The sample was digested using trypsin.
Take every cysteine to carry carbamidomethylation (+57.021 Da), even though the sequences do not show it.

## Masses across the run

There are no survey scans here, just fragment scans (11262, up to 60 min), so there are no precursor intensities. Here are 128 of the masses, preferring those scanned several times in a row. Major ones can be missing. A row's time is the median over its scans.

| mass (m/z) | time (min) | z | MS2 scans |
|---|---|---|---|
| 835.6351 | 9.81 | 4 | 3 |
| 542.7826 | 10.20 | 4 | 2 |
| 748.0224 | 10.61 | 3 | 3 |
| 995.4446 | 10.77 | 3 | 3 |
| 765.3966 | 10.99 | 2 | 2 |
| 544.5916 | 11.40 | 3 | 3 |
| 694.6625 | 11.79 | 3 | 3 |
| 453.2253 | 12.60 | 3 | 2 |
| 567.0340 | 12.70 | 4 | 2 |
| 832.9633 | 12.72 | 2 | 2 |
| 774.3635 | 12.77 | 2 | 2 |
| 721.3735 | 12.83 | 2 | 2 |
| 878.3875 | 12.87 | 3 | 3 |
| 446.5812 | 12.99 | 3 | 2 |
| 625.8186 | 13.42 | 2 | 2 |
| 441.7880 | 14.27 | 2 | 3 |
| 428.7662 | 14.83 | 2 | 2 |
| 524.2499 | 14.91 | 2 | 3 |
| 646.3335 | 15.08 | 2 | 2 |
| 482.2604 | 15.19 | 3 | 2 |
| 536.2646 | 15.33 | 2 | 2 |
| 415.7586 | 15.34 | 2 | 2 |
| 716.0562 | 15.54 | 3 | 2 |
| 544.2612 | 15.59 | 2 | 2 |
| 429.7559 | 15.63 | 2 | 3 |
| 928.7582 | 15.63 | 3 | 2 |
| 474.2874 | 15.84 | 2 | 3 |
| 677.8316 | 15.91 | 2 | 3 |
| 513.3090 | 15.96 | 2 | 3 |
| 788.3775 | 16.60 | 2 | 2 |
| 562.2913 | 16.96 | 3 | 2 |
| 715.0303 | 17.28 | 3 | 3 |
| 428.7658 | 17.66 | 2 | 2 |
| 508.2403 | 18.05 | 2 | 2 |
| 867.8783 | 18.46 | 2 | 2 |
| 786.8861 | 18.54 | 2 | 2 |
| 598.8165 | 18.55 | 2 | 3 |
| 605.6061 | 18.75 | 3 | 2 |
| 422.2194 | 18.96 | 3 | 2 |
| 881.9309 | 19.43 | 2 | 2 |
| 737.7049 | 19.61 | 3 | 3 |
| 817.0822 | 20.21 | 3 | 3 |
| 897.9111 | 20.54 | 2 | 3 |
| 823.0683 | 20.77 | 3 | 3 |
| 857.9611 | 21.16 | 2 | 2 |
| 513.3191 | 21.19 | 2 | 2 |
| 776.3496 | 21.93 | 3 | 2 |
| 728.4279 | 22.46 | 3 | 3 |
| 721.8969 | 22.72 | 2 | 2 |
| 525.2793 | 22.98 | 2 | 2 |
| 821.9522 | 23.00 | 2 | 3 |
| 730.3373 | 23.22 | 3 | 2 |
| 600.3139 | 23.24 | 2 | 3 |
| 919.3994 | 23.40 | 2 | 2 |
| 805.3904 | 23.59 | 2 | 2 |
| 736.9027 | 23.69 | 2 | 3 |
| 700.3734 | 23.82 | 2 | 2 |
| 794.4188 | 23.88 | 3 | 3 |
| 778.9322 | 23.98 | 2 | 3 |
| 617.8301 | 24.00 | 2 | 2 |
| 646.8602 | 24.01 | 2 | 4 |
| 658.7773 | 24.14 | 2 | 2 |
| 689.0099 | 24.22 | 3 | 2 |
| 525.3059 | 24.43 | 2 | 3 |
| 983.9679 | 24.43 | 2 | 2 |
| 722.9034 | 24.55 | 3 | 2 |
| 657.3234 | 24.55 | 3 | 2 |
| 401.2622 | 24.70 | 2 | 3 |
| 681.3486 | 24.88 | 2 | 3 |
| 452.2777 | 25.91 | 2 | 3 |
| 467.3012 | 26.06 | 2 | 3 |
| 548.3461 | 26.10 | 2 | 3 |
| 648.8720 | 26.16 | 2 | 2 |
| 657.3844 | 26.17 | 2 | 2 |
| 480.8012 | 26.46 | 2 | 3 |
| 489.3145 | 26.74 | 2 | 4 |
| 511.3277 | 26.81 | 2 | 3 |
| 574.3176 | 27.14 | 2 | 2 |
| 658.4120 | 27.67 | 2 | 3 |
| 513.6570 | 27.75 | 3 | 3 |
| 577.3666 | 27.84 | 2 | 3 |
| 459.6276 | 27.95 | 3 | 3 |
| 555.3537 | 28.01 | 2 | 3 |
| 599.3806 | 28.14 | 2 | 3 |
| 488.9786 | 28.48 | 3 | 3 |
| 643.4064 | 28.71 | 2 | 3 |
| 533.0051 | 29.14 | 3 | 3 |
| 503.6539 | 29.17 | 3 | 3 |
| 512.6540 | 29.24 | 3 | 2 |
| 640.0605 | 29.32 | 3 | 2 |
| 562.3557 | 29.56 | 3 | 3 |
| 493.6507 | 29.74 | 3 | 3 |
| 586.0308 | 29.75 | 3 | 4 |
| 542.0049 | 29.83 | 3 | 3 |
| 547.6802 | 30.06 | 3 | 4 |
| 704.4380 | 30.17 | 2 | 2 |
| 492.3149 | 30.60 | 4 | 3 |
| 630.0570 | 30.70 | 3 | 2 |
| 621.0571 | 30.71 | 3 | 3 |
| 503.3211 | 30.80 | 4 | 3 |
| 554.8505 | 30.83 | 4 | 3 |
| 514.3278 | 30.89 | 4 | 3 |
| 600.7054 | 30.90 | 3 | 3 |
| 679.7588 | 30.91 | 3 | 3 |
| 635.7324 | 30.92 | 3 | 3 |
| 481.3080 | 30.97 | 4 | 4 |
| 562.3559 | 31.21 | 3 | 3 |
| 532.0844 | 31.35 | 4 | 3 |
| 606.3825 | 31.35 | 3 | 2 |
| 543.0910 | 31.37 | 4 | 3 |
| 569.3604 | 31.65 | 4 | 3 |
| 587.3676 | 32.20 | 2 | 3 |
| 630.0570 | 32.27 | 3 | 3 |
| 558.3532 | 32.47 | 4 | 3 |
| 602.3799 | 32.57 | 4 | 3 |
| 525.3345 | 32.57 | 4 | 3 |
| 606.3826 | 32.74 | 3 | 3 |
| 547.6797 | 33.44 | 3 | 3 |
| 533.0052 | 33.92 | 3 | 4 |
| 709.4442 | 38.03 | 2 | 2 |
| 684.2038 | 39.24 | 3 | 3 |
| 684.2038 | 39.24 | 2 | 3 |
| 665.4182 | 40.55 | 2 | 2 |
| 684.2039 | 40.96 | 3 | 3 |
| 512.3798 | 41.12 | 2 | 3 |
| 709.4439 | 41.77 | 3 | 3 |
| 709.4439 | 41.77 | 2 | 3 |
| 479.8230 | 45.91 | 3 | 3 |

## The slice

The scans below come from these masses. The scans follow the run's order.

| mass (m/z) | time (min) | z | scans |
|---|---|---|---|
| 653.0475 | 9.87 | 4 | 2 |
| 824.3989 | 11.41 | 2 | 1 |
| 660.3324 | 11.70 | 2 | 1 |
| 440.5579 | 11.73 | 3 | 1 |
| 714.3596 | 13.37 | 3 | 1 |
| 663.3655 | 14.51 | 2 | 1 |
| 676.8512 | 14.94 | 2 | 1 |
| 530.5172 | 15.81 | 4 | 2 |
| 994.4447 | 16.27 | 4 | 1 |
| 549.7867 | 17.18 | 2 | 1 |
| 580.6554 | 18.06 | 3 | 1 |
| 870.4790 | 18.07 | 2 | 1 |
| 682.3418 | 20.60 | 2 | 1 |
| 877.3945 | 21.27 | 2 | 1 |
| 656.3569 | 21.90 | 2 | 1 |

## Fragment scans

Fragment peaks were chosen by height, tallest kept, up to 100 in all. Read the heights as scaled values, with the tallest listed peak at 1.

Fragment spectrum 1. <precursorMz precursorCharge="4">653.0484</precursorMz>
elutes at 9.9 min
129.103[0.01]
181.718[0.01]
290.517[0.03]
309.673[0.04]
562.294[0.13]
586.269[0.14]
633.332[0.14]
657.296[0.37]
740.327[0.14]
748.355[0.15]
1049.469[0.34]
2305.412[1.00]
Peak identities: [(562.294, "y5"), (633.332, "y6 +A"), (748.355, "y7 +D"), (657.296, "b7"), (740.327, "b8-18")]
Sequence: DRGGEAATSGNASEEKAETDAGTQTR (weak, 60%) / something else (weak, 40%)

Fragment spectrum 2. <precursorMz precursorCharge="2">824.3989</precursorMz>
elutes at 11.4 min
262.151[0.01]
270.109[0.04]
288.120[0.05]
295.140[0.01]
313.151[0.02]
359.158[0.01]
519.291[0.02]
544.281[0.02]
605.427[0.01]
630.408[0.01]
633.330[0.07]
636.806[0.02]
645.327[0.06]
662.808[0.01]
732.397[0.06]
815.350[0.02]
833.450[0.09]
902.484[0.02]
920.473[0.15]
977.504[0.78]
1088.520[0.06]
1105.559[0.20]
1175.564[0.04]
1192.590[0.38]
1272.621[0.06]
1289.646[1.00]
Peak identities: [(262.151, "y2 +SR"), (519.291, "y5 +SAV"), (633.330, "y6 +N"), (732.397, "y7 +V"), (833.450, "y8 +T"), (920.473, "y9 +S"), (977.504, "y10 +G"), (1105.559, "y11 +Q"), (1192.590, "y12 +S"), (1289.646, "y13 +P"), (645.327, "y13^2"), (288.120, "b3 +ATD"), (359.158, "b4 +A"), (815.350, "b9"), (902.484, "y9-18"), (1088.520, "y11-17"), (544.281, "y11-18^2"), (1175.564, "y12-17"), (1272.621, "y13-17"), (636.806, "y13-17^2"), (270.109, "b3-18"), (295.140, "internal PSQ-18"), (313.151, "internal PSQ")]
Sequence: ATDAPSQGSTVNSAVSR (very strong, 99%)

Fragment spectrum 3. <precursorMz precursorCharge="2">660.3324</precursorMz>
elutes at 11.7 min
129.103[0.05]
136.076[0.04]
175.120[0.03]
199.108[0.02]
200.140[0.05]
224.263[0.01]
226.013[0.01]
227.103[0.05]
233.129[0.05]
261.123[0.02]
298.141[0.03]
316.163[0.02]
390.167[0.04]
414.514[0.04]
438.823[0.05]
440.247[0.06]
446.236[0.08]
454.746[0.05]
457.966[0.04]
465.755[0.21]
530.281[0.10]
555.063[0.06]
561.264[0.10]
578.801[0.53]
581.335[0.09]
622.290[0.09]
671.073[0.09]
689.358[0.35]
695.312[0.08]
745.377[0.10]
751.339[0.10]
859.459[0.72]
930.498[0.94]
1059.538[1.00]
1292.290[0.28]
Peak identities: [(175.120, "y1 +R"), (446.236, "y4 +EAA"), (561.264, "y5 +D"), (689.358, "y6 +K"), (859.459, "y8 +GL"), (930.498, "y9 +A"), (465.755, "y9^2"), (1059.538, "y10 +E"), (530.281, "y10^2"), (578.801, "y11^2 +P"), (261.123, "b2 +YP"), (390.167, "b3 +E"), (233.129, "a2"), (199.108, "internal PE-28"), (227.103, "internal PE"), (298.141, "internal PEA"), (136.076, "Imm-Y")]
Sequence: YPEAGLKDEAAR (very strong, 99%)

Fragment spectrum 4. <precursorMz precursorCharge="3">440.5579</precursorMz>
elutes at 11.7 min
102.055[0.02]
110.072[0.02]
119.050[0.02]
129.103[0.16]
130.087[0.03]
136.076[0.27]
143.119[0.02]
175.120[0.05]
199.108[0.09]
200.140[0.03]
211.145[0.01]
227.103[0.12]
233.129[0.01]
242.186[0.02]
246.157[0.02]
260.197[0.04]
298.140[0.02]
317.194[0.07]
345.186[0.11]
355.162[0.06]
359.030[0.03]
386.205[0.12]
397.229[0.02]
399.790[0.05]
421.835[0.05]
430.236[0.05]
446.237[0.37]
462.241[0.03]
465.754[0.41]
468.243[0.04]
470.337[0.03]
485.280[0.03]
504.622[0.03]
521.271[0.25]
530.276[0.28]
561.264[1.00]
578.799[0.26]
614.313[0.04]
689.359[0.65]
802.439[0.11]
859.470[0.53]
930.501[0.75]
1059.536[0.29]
Same neutral mass as scan 3, in a different charge state and at about the same time. The peaks in common include that scan's y5, y6, y8, y9, y9^2, y10, y10^2 and y11^2.
Peak identities: [(175.120, "y1 +R"), (246.157, "y2 +A"), (317.194, "y3 +A"), (446.237, "y4 +E"), (561.264, "y5 +D"), (689.359, "y6 +K"), (345.186, "y6^2"), (802.439, "y7 +L"), (859.470, "y8 +G"), (430.236, "y8^2"), (930.501, "y9 +A"), (465.754, "y9^2"), (1059.536, "y10 +E"), (530.276, "y10^2"), (578.799, "y11^2 +P"), (386.205, "y11^3"), (521.271, "y10-18^2"), (233.129, "a2"), (199.108, "internal PE-28"), (227.103, "internal PE"), (242.186, "internal LK"), (298.140, "internal PEA"), (355.162, "internal PEAG"), (468.243, "internal PEAGL"), (102.055, "Imm-E"), (136.076, "Imm-Y")]
Sequence: YPEAGLKDEAAR (very strong, 99%)

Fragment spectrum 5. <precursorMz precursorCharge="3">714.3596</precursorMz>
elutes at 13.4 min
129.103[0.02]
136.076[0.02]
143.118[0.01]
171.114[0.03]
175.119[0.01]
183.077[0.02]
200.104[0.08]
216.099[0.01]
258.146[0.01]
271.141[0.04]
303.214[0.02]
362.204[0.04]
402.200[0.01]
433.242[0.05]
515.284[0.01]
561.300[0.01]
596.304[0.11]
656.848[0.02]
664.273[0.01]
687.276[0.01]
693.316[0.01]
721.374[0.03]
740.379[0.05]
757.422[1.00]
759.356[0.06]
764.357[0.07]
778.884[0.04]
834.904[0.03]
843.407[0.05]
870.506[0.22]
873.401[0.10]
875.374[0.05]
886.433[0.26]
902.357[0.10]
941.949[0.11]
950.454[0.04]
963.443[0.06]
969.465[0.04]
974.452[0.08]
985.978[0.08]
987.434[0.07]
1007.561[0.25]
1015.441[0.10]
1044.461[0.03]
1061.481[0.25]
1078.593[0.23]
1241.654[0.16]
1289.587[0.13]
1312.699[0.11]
Peak identities: [(175.119, "y1 +R"), (303.214, "y2 +K"), (561.300, "y4 +EE"), (757.422, "y6 +PV"), (870.506, "y7 +I"), (1007.561, "y8 +H"), (1078.593, "y9 +A"), (1241.654, "y10 +Y"), (1312.699, "y11 +A"), (656.848, "y11^2"), (721.374, "y12^2 +E"), (778.884, "y13^2 +D"), (886.433, "y15^2 +SQ"), (950.454, "y16^2 +Q"), (985.978, "y17^2 +A"), (171.114, "b2 +VA"), (740.379, "y6-17"), (941.949, "y16-17^2"), (143.118, "a2"), (200.104, "internal AQ"), (216.099, "internal QS"), (258.146, "internal EK"), (271.141, "internal AAQ"), (136.076, "Imm-Y")]
Sequence: VAAQSQDEAYAHIPVEEKR (very strong, 99%)

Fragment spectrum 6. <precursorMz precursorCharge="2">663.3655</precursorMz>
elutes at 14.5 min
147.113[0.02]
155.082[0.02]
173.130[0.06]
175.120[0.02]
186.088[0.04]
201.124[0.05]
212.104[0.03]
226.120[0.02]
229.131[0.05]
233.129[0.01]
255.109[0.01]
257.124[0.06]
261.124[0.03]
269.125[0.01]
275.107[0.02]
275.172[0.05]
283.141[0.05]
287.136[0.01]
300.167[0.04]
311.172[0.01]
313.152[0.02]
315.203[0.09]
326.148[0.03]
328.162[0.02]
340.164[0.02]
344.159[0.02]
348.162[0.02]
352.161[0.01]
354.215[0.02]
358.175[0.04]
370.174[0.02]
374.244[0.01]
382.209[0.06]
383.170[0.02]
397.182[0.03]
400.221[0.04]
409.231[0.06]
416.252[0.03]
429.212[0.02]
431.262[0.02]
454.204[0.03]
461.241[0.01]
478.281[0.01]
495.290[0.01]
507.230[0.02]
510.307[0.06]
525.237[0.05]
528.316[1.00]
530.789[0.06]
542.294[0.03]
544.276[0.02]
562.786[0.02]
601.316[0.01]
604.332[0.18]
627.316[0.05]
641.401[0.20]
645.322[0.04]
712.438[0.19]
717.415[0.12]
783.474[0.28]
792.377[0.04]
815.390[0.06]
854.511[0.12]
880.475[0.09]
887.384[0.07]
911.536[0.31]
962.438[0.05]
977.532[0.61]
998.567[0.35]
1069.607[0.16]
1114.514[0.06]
Peak identities: [(147.113, "y1 +K"), (275.172, "y3 +GA"), (374.244, "y4 +V"), (431.262, "y5 +G"), (528.316, "y6 +P"), (641.401, "y7 +L"), (712.438, "y8 +A"), (783.474, "y9 +A"), (854.511, "y10 +A"), (911.536, "y11 +G"), (998.567, "y12 +S"), (1069.607, "y13 +A"), (186.088, "b3 +GAG"), (257.124, "b4 +A"), (328.162, "b5 +A"), (201.124, "y2-17"), (397.182, "b6-18"), (454.204, "b7-18"), (525.237, "b8-18"), (229.131, "a4"), (300.167, "a5"), (155.082, "internal PG"), (287.136, "internal GAAS"), (311.172, "internal PGVG"), (382.209, "internal PGVGA")]
Sequence: GAGAASGAAALPGVGAK (very strong, 99%)
Probably co-isolated: TVM[Oxidation]PYISTTPAK (2+), giving y3 315.203, b3 348.162, y4 416.252, y6 604.332, y7 717.415, y8 880.475, y9 977.532

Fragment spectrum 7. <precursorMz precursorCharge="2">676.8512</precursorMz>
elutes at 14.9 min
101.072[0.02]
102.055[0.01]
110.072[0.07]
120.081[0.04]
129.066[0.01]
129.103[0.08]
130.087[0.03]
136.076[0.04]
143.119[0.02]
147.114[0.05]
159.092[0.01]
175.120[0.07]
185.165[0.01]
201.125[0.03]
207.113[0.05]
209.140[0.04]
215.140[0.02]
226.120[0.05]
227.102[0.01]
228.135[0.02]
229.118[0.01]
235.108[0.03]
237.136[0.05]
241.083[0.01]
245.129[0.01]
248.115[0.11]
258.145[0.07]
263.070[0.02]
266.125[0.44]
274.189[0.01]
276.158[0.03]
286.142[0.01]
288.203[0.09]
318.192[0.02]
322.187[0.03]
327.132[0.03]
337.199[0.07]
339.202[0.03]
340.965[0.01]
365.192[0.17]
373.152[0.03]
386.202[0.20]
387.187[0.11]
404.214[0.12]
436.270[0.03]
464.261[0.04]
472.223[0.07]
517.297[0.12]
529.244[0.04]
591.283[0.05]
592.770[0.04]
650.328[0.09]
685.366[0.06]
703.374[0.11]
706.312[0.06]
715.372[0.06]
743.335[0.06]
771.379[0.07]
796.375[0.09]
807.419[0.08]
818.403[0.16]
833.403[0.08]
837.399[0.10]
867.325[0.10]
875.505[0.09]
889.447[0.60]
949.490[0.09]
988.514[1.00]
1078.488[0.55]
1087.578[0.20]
Peak identities: [(147.114, "y1 +K"), (276.158, "y2 +E"), (404.214, "y3 +Q"), (517.297, "y4 +I"), (703.374, "y5 +W"), (889.447, "y7 +GE"), (988.514, "y8 +V"), (1087.578, "y9 +V"), (129.066, "b2 +GA"), (266.125, "b3 +H"), (365.192, "b4 +V"), (464.261, "b5 +V"), (650.328, "b7 +GE"), (949.490, "b9 +WI"), (129.103, "y1-18"), (130.087, "y1-17"), (258.145, "y2-18"), (386.202, "y3-18"), (387.187, "y3-17"), (685.366, "y5-18"), (248.115, "b3-18"), (818.403, "b8-18"), (101.072, "a2"), (337.199, "a4"), (436.270, "a5"), (209.140, "internal HV-28"), (237.136, "internal HV"), (286.142, "internal VGE"), (373.152, "internal GEW"), (472.223, "internal VGEW"), (102.055, "Imm-E"), (110.072, "Imm-H"), (159.092, "Imm-W")]
Sequence: GAHVVGEWIQEK (very strong, 99%)

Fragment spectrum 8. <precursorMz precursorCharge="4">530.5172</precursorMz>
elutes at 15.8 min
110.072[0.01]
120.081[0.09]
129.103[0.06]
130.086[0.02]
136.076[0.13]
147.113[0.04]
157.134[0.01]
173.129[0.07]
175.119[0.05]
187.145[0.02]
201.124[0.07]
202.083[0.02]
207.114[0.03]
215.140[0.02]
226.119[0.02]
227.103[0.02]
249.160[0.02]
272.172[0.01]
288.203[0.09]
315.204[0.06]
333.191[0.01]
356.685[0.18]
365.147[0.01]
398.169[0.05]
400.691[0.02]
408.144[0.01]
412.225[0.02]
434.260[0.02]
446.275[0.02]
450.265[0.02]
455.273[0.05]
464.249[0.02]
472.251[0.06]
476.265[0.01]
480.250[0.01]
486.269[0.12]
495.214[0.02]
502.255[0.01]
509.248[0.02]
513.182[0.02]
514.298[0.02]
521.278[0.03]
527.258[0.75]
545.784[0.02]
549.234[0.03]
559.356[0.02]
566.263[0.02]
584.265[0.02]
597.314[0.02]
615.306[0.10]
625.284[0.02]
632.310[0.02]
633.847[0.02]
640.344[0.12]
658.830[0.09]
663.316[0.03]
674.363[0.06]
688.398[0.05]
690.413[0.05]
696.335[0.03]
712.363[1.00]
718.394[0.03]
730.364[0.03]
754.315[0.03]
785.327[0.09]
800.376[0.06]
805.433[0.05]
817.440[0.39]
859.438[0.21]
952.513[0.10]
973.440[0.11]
Peak identities: [(147.113, "y1 +K"), (434.260, "y4 +TSV"), (690.413, "y6 +KQ"), (805.433, "y7 +D"), (952.513, "y8 +F"), (615.306, "y10^2 +NY"), (658.830, "y11^2 +S"), (412.225, "b4"), (527.258, "b5 +D"), (640.344, "b6 +I"), (584.265, "b10^2"), (625.284, "b16^3"), (129.103, "y1-18"), (130.086, "y1-17"), (315.204, "y3-18"), (509.248, "b5-18"), (365.147, "internal YSN"), (120.081, "Imm-F"), (136.076, "Imm-Y")]
Sequence: RAPSDIYSNYFDKQTSVK (very strong, 99%)

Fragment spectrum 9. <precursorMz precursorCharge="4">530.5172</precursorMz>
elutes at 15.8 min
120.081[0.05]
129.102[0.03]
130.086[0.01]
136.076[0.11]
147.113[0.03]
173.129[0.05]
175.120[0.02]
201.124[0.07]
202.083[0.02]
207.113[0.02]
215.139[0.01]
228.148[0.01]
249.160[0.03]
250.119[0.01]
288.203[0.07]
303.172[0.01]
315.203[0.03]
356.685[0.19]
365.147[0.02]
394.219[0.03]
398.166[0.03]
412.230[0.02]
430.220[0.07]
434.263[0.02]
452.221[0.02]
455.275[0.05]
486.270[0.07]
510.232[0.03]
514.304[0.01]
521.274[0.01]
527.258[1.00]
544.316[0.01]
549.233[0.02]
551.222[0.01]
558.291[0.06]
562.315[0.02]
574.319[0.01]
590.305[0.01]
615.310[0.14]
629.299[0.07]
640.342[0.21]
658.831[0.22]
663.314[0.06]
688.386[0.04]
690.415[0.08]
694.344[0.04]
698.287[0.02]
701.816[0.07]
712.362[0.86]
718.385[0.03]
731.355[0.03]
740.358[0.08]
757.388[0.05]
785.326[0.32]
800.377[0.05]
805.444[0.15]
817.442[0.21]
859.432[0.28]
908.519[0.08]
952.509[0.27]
Same precursor as scan 8 and at about the same time. Shared peaks include scan 8's b6, y1, y4, y6, y7, y8, y10^2 and y11^2.
Peak identities: [(147.113, "y1 +K"), (434.263, "y4 +TSV"), (562.315, "y5 +Q"), (690.415, "y6 +K"), (805.444, "y7 +D"), (952.509, "y8 +F"), (558.291, "y9^2 +Y"), (615.310, "y10^2 +N"), (658.831, "y11^2 +S"), (740.358, "y12^2 +Y"), (228.148, "b2 +RA"), (412.230, "b4 +PS"), (527.258, "b5 +D"), (640.342, "b6 +I"), (129.102, "y1-18"), (130.086, "y1-17"), (315.203, "y3-18"), (544.316, "y5-18"), (731.355, "y12-18^2"), (394.219, "b4-18"), (510.232, "b5-17"), (202.083, "internal SN"), (365.147, "internal YSN"), (120.081, "Imm-F"), (136.076, "Imm-Y")]
Sequence: RAPSDIYSNYFDKQTSVK (very strong, 99%)

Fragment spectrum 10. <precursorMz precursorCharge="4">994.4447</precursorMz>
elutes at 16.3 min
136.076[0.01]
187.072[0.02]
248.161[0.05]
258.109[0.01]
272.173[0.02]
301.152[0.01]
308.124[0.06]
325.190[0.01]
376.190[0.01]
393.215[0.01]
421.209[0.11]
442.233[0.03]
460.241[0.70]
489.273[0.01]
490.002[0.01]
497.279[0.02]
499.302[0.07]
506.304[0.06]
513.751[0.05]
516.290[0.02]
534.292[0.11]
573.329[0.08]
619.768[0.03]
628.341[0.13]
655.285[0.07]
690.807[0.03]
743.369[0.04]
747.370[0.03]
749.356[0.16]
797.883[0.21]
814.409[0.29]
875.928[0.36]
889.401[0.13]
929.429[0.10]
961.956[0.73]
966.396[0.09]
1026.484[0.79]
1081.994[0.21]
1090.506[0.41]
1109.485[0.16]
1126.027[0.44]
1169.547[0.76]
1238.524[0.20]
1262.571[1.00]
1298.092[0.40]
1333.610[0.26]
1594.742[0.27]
Peak identities: [(272.173, "y2 +PR"), (499.302, "y5 +AGV"), (628.341, "y6 +E"), (743.369, "y7 +D"), (814.409, "y8 +A"), (929.429, "y9 +D"), (1026.484, "y10 +P"), (513.751, "y10^2"), (749.356, "y14^2"), (1594.742, "y15 +P"), (797.883, "y15^2"), (875.928, "y16^2 +R"), (961.956, "y18^2 +GD"), (1090.506, "y20^2 +QE"), (1126.027, "y21^2 +A"), (1169.547, "y22^2 +S"), (1262.571, "y24^2 +GE"), (1298.092, "y25^2 +A"), (1333.610, "y26^2 +A"), (889.401, "b10"), (1109.485, "b12 +YG"), (1238.524, "b13 +E"), (1081.994, "y20-17^2"), (325.190, "b4-18"), (497.279, "b6-18"), (187.072, "internal GE"), (258.109, "internal QE"), (301.152, "internal ASAA"), (136.076, "Imm-Y")]
Sequence: IASAATDSGDYGEAAAGESAQEGDRPPPYNPDADEAGVPR (very strong, 99%)

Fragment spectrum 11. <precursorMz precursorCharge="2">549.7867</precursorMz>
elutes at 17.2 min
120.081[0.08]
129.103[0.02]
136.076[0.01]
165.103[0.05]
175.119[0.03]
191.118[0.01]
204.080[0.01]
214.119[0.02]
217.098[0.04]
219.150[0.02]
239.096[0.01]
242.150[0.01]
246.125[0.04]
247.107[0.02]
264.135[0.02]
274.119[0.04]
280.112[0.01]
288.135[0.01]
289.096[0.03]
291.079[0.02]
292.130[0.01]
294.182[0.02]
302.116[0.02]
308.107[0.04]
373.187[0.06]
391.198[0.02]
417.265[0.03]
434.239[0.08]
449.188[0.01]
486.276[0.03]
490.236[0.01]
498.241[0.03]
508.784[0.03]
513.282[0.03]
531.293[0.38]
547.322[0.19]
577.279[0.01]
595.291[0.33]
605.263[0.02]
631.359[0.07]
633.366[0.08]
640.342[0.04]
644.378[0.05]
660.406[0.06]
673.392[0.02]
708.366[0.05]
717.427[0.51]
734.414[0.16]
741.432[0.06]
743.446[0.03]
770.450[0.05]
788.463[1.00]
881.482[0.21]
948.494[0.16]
Peak identities: [(294.182, "y2 +FK"), (498.241, "y4 +GM[Oxidation]"), (595.291, "y5 +P"), (292.130, "b2 +QY"), (391.198, "b3 +V"), (129.103, "y1-18"), (434.239, "y4-64"), (531.293, "y5-64"), (644.378, "y6-64"), (743.446, "y7-64"), (274.119, "b2-18"), (373.187, "b3-18"), (486.276, "b4-18"), (640.342, "b6-18"), (264.135, "a2"), (120.081, "Imm-F"), (136.076, "Imm-Y")]
Sequence: QYVIPGM[Oxidation]FK (very strong, 99%)

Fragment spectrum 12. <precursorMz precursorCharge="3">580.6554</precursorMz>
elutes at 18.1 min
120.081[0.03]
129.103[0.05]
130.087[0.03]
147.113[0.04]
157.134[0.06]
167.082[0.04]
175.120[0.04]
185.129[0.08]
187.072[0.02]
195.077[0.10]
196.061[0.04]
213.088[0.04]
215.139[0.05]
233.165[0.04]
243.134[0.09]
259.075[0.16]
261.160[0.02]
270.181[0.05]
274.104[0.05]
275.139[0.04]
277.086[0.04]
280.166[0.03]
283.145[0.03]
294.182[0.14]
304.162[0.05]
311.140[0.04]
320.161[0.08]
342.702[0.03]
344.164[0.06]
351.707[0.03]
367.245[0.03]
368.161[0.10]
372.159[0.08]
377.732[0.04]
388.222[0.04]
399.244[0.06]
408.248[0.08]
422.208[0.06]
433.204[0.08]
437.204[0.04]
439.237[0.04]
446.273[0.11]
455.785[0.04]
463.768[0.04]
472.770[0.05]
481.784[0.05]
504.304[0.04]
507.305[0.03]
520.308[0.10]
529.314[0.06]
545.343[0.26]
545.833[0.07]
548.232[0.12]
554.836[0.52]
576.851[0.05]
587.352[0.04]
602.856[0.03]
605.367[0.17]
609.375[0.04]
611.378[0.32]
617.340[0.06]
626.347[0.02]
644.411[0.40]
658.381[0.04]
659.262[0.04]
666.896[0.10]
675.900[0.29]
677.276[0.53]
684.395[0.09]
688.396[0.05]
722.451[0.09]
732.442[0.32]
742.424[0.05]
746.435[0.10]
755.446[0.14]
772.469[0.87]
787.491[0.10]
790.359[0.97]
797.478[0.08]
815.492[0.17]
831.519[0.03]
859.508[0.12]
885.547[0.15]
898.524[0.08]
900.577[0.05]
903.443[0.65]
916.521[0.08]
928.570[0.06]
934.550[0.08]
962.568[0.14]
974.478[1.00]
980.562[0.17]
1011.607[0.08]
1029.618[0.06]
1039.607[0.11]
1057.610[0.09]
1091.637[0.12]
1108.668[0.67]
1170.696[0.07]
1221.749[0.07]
Peak identities: [(147.113, "y1 +K"), (294.182, "y2 +F"), (605.367, "y5 +PTL"), (742.424, "y6 +H"), (898.524, "y7 +R"), (1011.607, "y8 +L"), (1108.668, "y9 +P"), (554.836, "y9^2"), (1221.749, "y10 +L"), (611.378, "y10^2"), (675.900, "y11^2 +E"), (732.442, "y12^2 +I"), (277.086, "b2 +EM[Oxidation]"), (129.103, "y1-18"), (130.087, "y1-17"), (587.352, "y5-18"), (1091.637, "y9-17"), (545.833, "y9-18^2"), (666.896, "y11-18^2"), (213.088, "b2-64"), (259.075, "b2-18"), (372.159, "b3-18"), (367.245, "internal PLR"), (504.304, "internal PLRH"), (120.081, "Imm-F")]
Sequence: EM[Oxidation]IELPLRHPTLFK (very strong, 99%)

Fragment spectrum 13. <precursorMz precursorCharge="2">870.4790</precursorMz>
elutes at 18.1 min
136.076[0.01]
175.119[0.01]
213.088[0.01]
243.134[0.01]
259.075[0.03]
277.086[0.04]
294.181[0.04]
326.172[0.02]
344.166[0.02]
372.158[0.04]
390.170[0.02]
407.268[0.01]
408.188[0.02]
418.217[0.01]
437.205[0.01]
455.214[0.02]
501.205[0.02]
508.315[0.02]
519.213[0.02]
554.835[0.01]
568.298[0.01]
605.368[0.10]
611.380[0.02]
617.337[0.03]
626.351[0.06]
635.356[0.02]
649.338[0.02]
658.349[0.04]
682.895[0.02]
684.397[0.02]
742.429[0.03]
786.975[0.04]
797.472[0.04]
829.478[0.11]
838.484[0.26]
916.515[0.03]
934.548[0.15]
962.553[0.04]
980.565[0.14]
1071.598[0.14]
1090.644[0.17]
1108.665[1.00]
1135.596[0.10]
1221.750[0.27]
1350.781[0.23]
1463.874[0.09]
Same neutral mass as scan 12, at another charge and at about the same time. Shared peaks include that scan's b2, y2, y5, y6, y9, y9^2, y10 and y10^2.
Peak identities: [(294.181, "y2 +FK"), (407.268, "y3 +L"), (508.315, "y4 +T"), (605.368, "y5 +P"), (742.429, "y6 +H"), (1108.665, "y9 +PLR"), (554.835, "y9^2"), (1221.750, "y10 +L"), (611.380, "y10^2"), (1350.781, "y11 +E"), (1463.874, "y12 +I"), (277.086, "b2 +EM[Oxidation]"), (390.170, "b3 +I"), (519.213, "b4 +E"), (1135.596, "b9"), (568.298, "b9^2"), (1090.644, "y9-18"), (213.088, "b2-64"), (259.075, "b2-18"), (326.172, "b3-64"), (372.158, "b3-18"), (455.214, "b4-64"), (501.205, "b4-18"), (1071.598, "b9-64"), (658.349, "b11-18^2"), (838.484, "parent-64^2"), (243.134, "internal IE")]
Sequence: EM[Oxidation]IELPLRHPTLFK (very strong, 99%)

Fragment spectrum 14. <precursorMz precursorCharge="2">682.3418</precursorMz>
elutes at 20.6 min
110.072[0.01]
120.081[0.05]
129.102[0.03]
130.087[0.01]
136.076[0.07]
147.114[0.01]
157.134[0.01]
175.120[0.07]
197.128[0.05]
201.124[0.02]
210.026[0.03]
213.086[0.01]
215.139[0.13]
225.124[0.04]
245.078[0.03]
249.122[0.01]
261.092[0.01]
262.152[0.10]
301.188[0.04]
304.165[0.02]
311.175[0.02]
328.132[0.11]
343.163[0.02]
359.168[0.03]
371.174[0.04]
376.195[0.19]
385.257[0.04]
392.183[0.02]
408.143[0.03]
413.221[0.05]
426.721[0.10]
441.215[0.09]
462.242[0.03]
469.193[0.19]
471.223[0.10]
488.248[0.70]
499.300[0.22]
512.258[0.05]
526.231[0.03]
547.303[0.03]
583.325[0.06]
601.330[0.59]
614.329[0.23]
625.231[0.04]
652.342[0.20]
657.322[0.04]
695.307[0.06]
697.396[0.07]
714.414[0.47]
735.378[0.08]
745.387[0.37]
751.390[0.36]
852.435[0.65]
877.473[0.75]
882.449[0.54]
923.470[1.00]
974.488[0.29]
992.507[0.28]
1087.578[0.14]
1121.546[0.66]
Peak identities: [(175.120, "y1 +R"), (262.152, "y2 +S"), (488.248, "y4 +PE"), (601.330, "y5 +L"), (714.414, "y6 +L"), (877.473, "y7 +Y"), (992.507, "y8 +D"), (1121.546, "y9 +E"), (471.223, "y4-17"), (583.325, "y5-18"), (697.396, "y6-17"), (974.488, "y8-18"), (225.124, "b2-18"), (469.193, "b4-18"), (215.139, "a2"), (245.078, "internal ED"), (392.183, "internal DYL"), (408.143, "internal EDY"), (136.076, "Imm-Y")]
Sequence: ELEDYLLPESR (very strong, 99%)

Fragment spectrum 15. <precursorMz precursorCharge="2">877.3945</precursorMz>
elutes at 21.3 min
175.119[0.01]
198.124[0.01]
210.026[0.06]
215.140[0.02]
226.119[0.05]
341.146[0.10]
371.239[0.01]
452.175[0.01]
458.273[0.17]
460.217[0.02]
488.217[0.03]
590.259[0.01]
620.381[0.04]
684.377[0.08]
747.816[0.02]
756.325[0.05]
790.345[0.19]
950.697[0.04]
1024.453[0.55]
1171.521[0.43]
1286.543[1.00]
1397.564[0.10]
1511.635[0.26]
Peak identities: [(175.119, "y1 +R"), (371.239, "y3 +PV"), (458.273, "y4 +S"), (790.345, "y7 +GCD"), (1024.453, "y9 +FS"), (1171.521, "y10 +F"), (1286.543, "y11 +D"), (1511.635, "y13 +PQ"), (756.325, "y13^2"), (1397.564, "y12-17"), (747.816, "y13-17^2"), (215.140, "a2"), (198.124, "internal PQ-28"), (226.119, "internal PQ"), (341.146, "internal PQD")]
Sequence: IEPQDFFSGCDSPVR (very strong, 99%)

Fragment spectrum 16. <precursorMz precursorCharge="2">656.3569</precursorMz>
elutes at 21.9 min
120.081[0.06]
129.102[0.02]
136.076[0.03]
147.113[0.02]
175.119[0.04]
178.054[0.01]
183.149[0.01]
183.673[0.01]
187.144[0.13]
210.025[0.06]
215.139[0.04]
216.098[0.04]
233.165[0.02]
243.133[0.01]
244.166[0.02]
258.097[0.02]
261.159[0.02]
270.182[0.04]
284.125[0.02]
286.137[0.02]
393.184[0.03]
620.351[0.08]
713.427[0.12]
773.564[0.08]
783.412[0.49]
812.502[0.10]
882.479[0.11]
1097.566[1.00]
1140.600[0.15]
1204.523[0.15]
Peak identities: [(175.119, "y1 +R"), (620.351, "y5"), (783.412, "y6 +Y"), (882.479, "y7 +V"), (1097.566, "y9 +SQ"), (215.139, "b2 +TI"), (187.144, "a2"), (216.098, "internal SQ"), (233.165, "internal LF-28"), (261.159, "internal LF"), (120.081, "Imm-F"), (136.076, "Imm-Y")]
Sequence: TISQVYANLFR (very strong, 99%)

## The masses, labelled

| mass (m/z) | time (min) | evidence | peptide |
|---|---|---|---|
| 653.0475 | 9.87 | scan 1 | DRGGEAATSGNASEEKAETDAGTQTR (uncertain) |
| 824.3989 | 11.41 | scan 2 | ATDAPSQGSTVNSAVSR |
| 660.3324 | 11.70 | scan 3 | YPEAGLKDEAAR |
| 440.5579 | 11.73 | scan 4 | YPEAGLKDEAAR |
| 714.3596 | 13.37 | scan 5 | VAAQSQDEAYAHIPVEEKR |
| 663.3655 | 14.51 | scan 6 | GAGAASGAAALPGVGAK |
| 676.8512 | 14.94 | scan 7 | GAHVVGEWIQEK |
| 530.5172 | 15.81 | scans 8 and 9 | RAPSDIYSNYFDKQTSVK |
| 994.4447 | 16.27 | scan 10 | IASAATDSGDYGEAAAGESAQEGDRPPPYNPDADEAGVPR |
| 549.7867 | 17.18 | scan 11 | QYVIPGM[Oxidation]FK |
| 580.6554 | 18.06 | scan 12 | EM[Oxidation]IELPLRHPTLFK |
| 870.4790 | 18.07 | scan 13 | EM[Oxidation]IELPLRHPTLFK |
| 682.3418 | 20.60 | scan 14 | ELEDYLLPESR |
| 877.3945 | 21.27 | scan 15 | IEPQDFFSGCDSPVR |
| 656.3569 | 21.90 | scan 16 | TISQVYANLFR |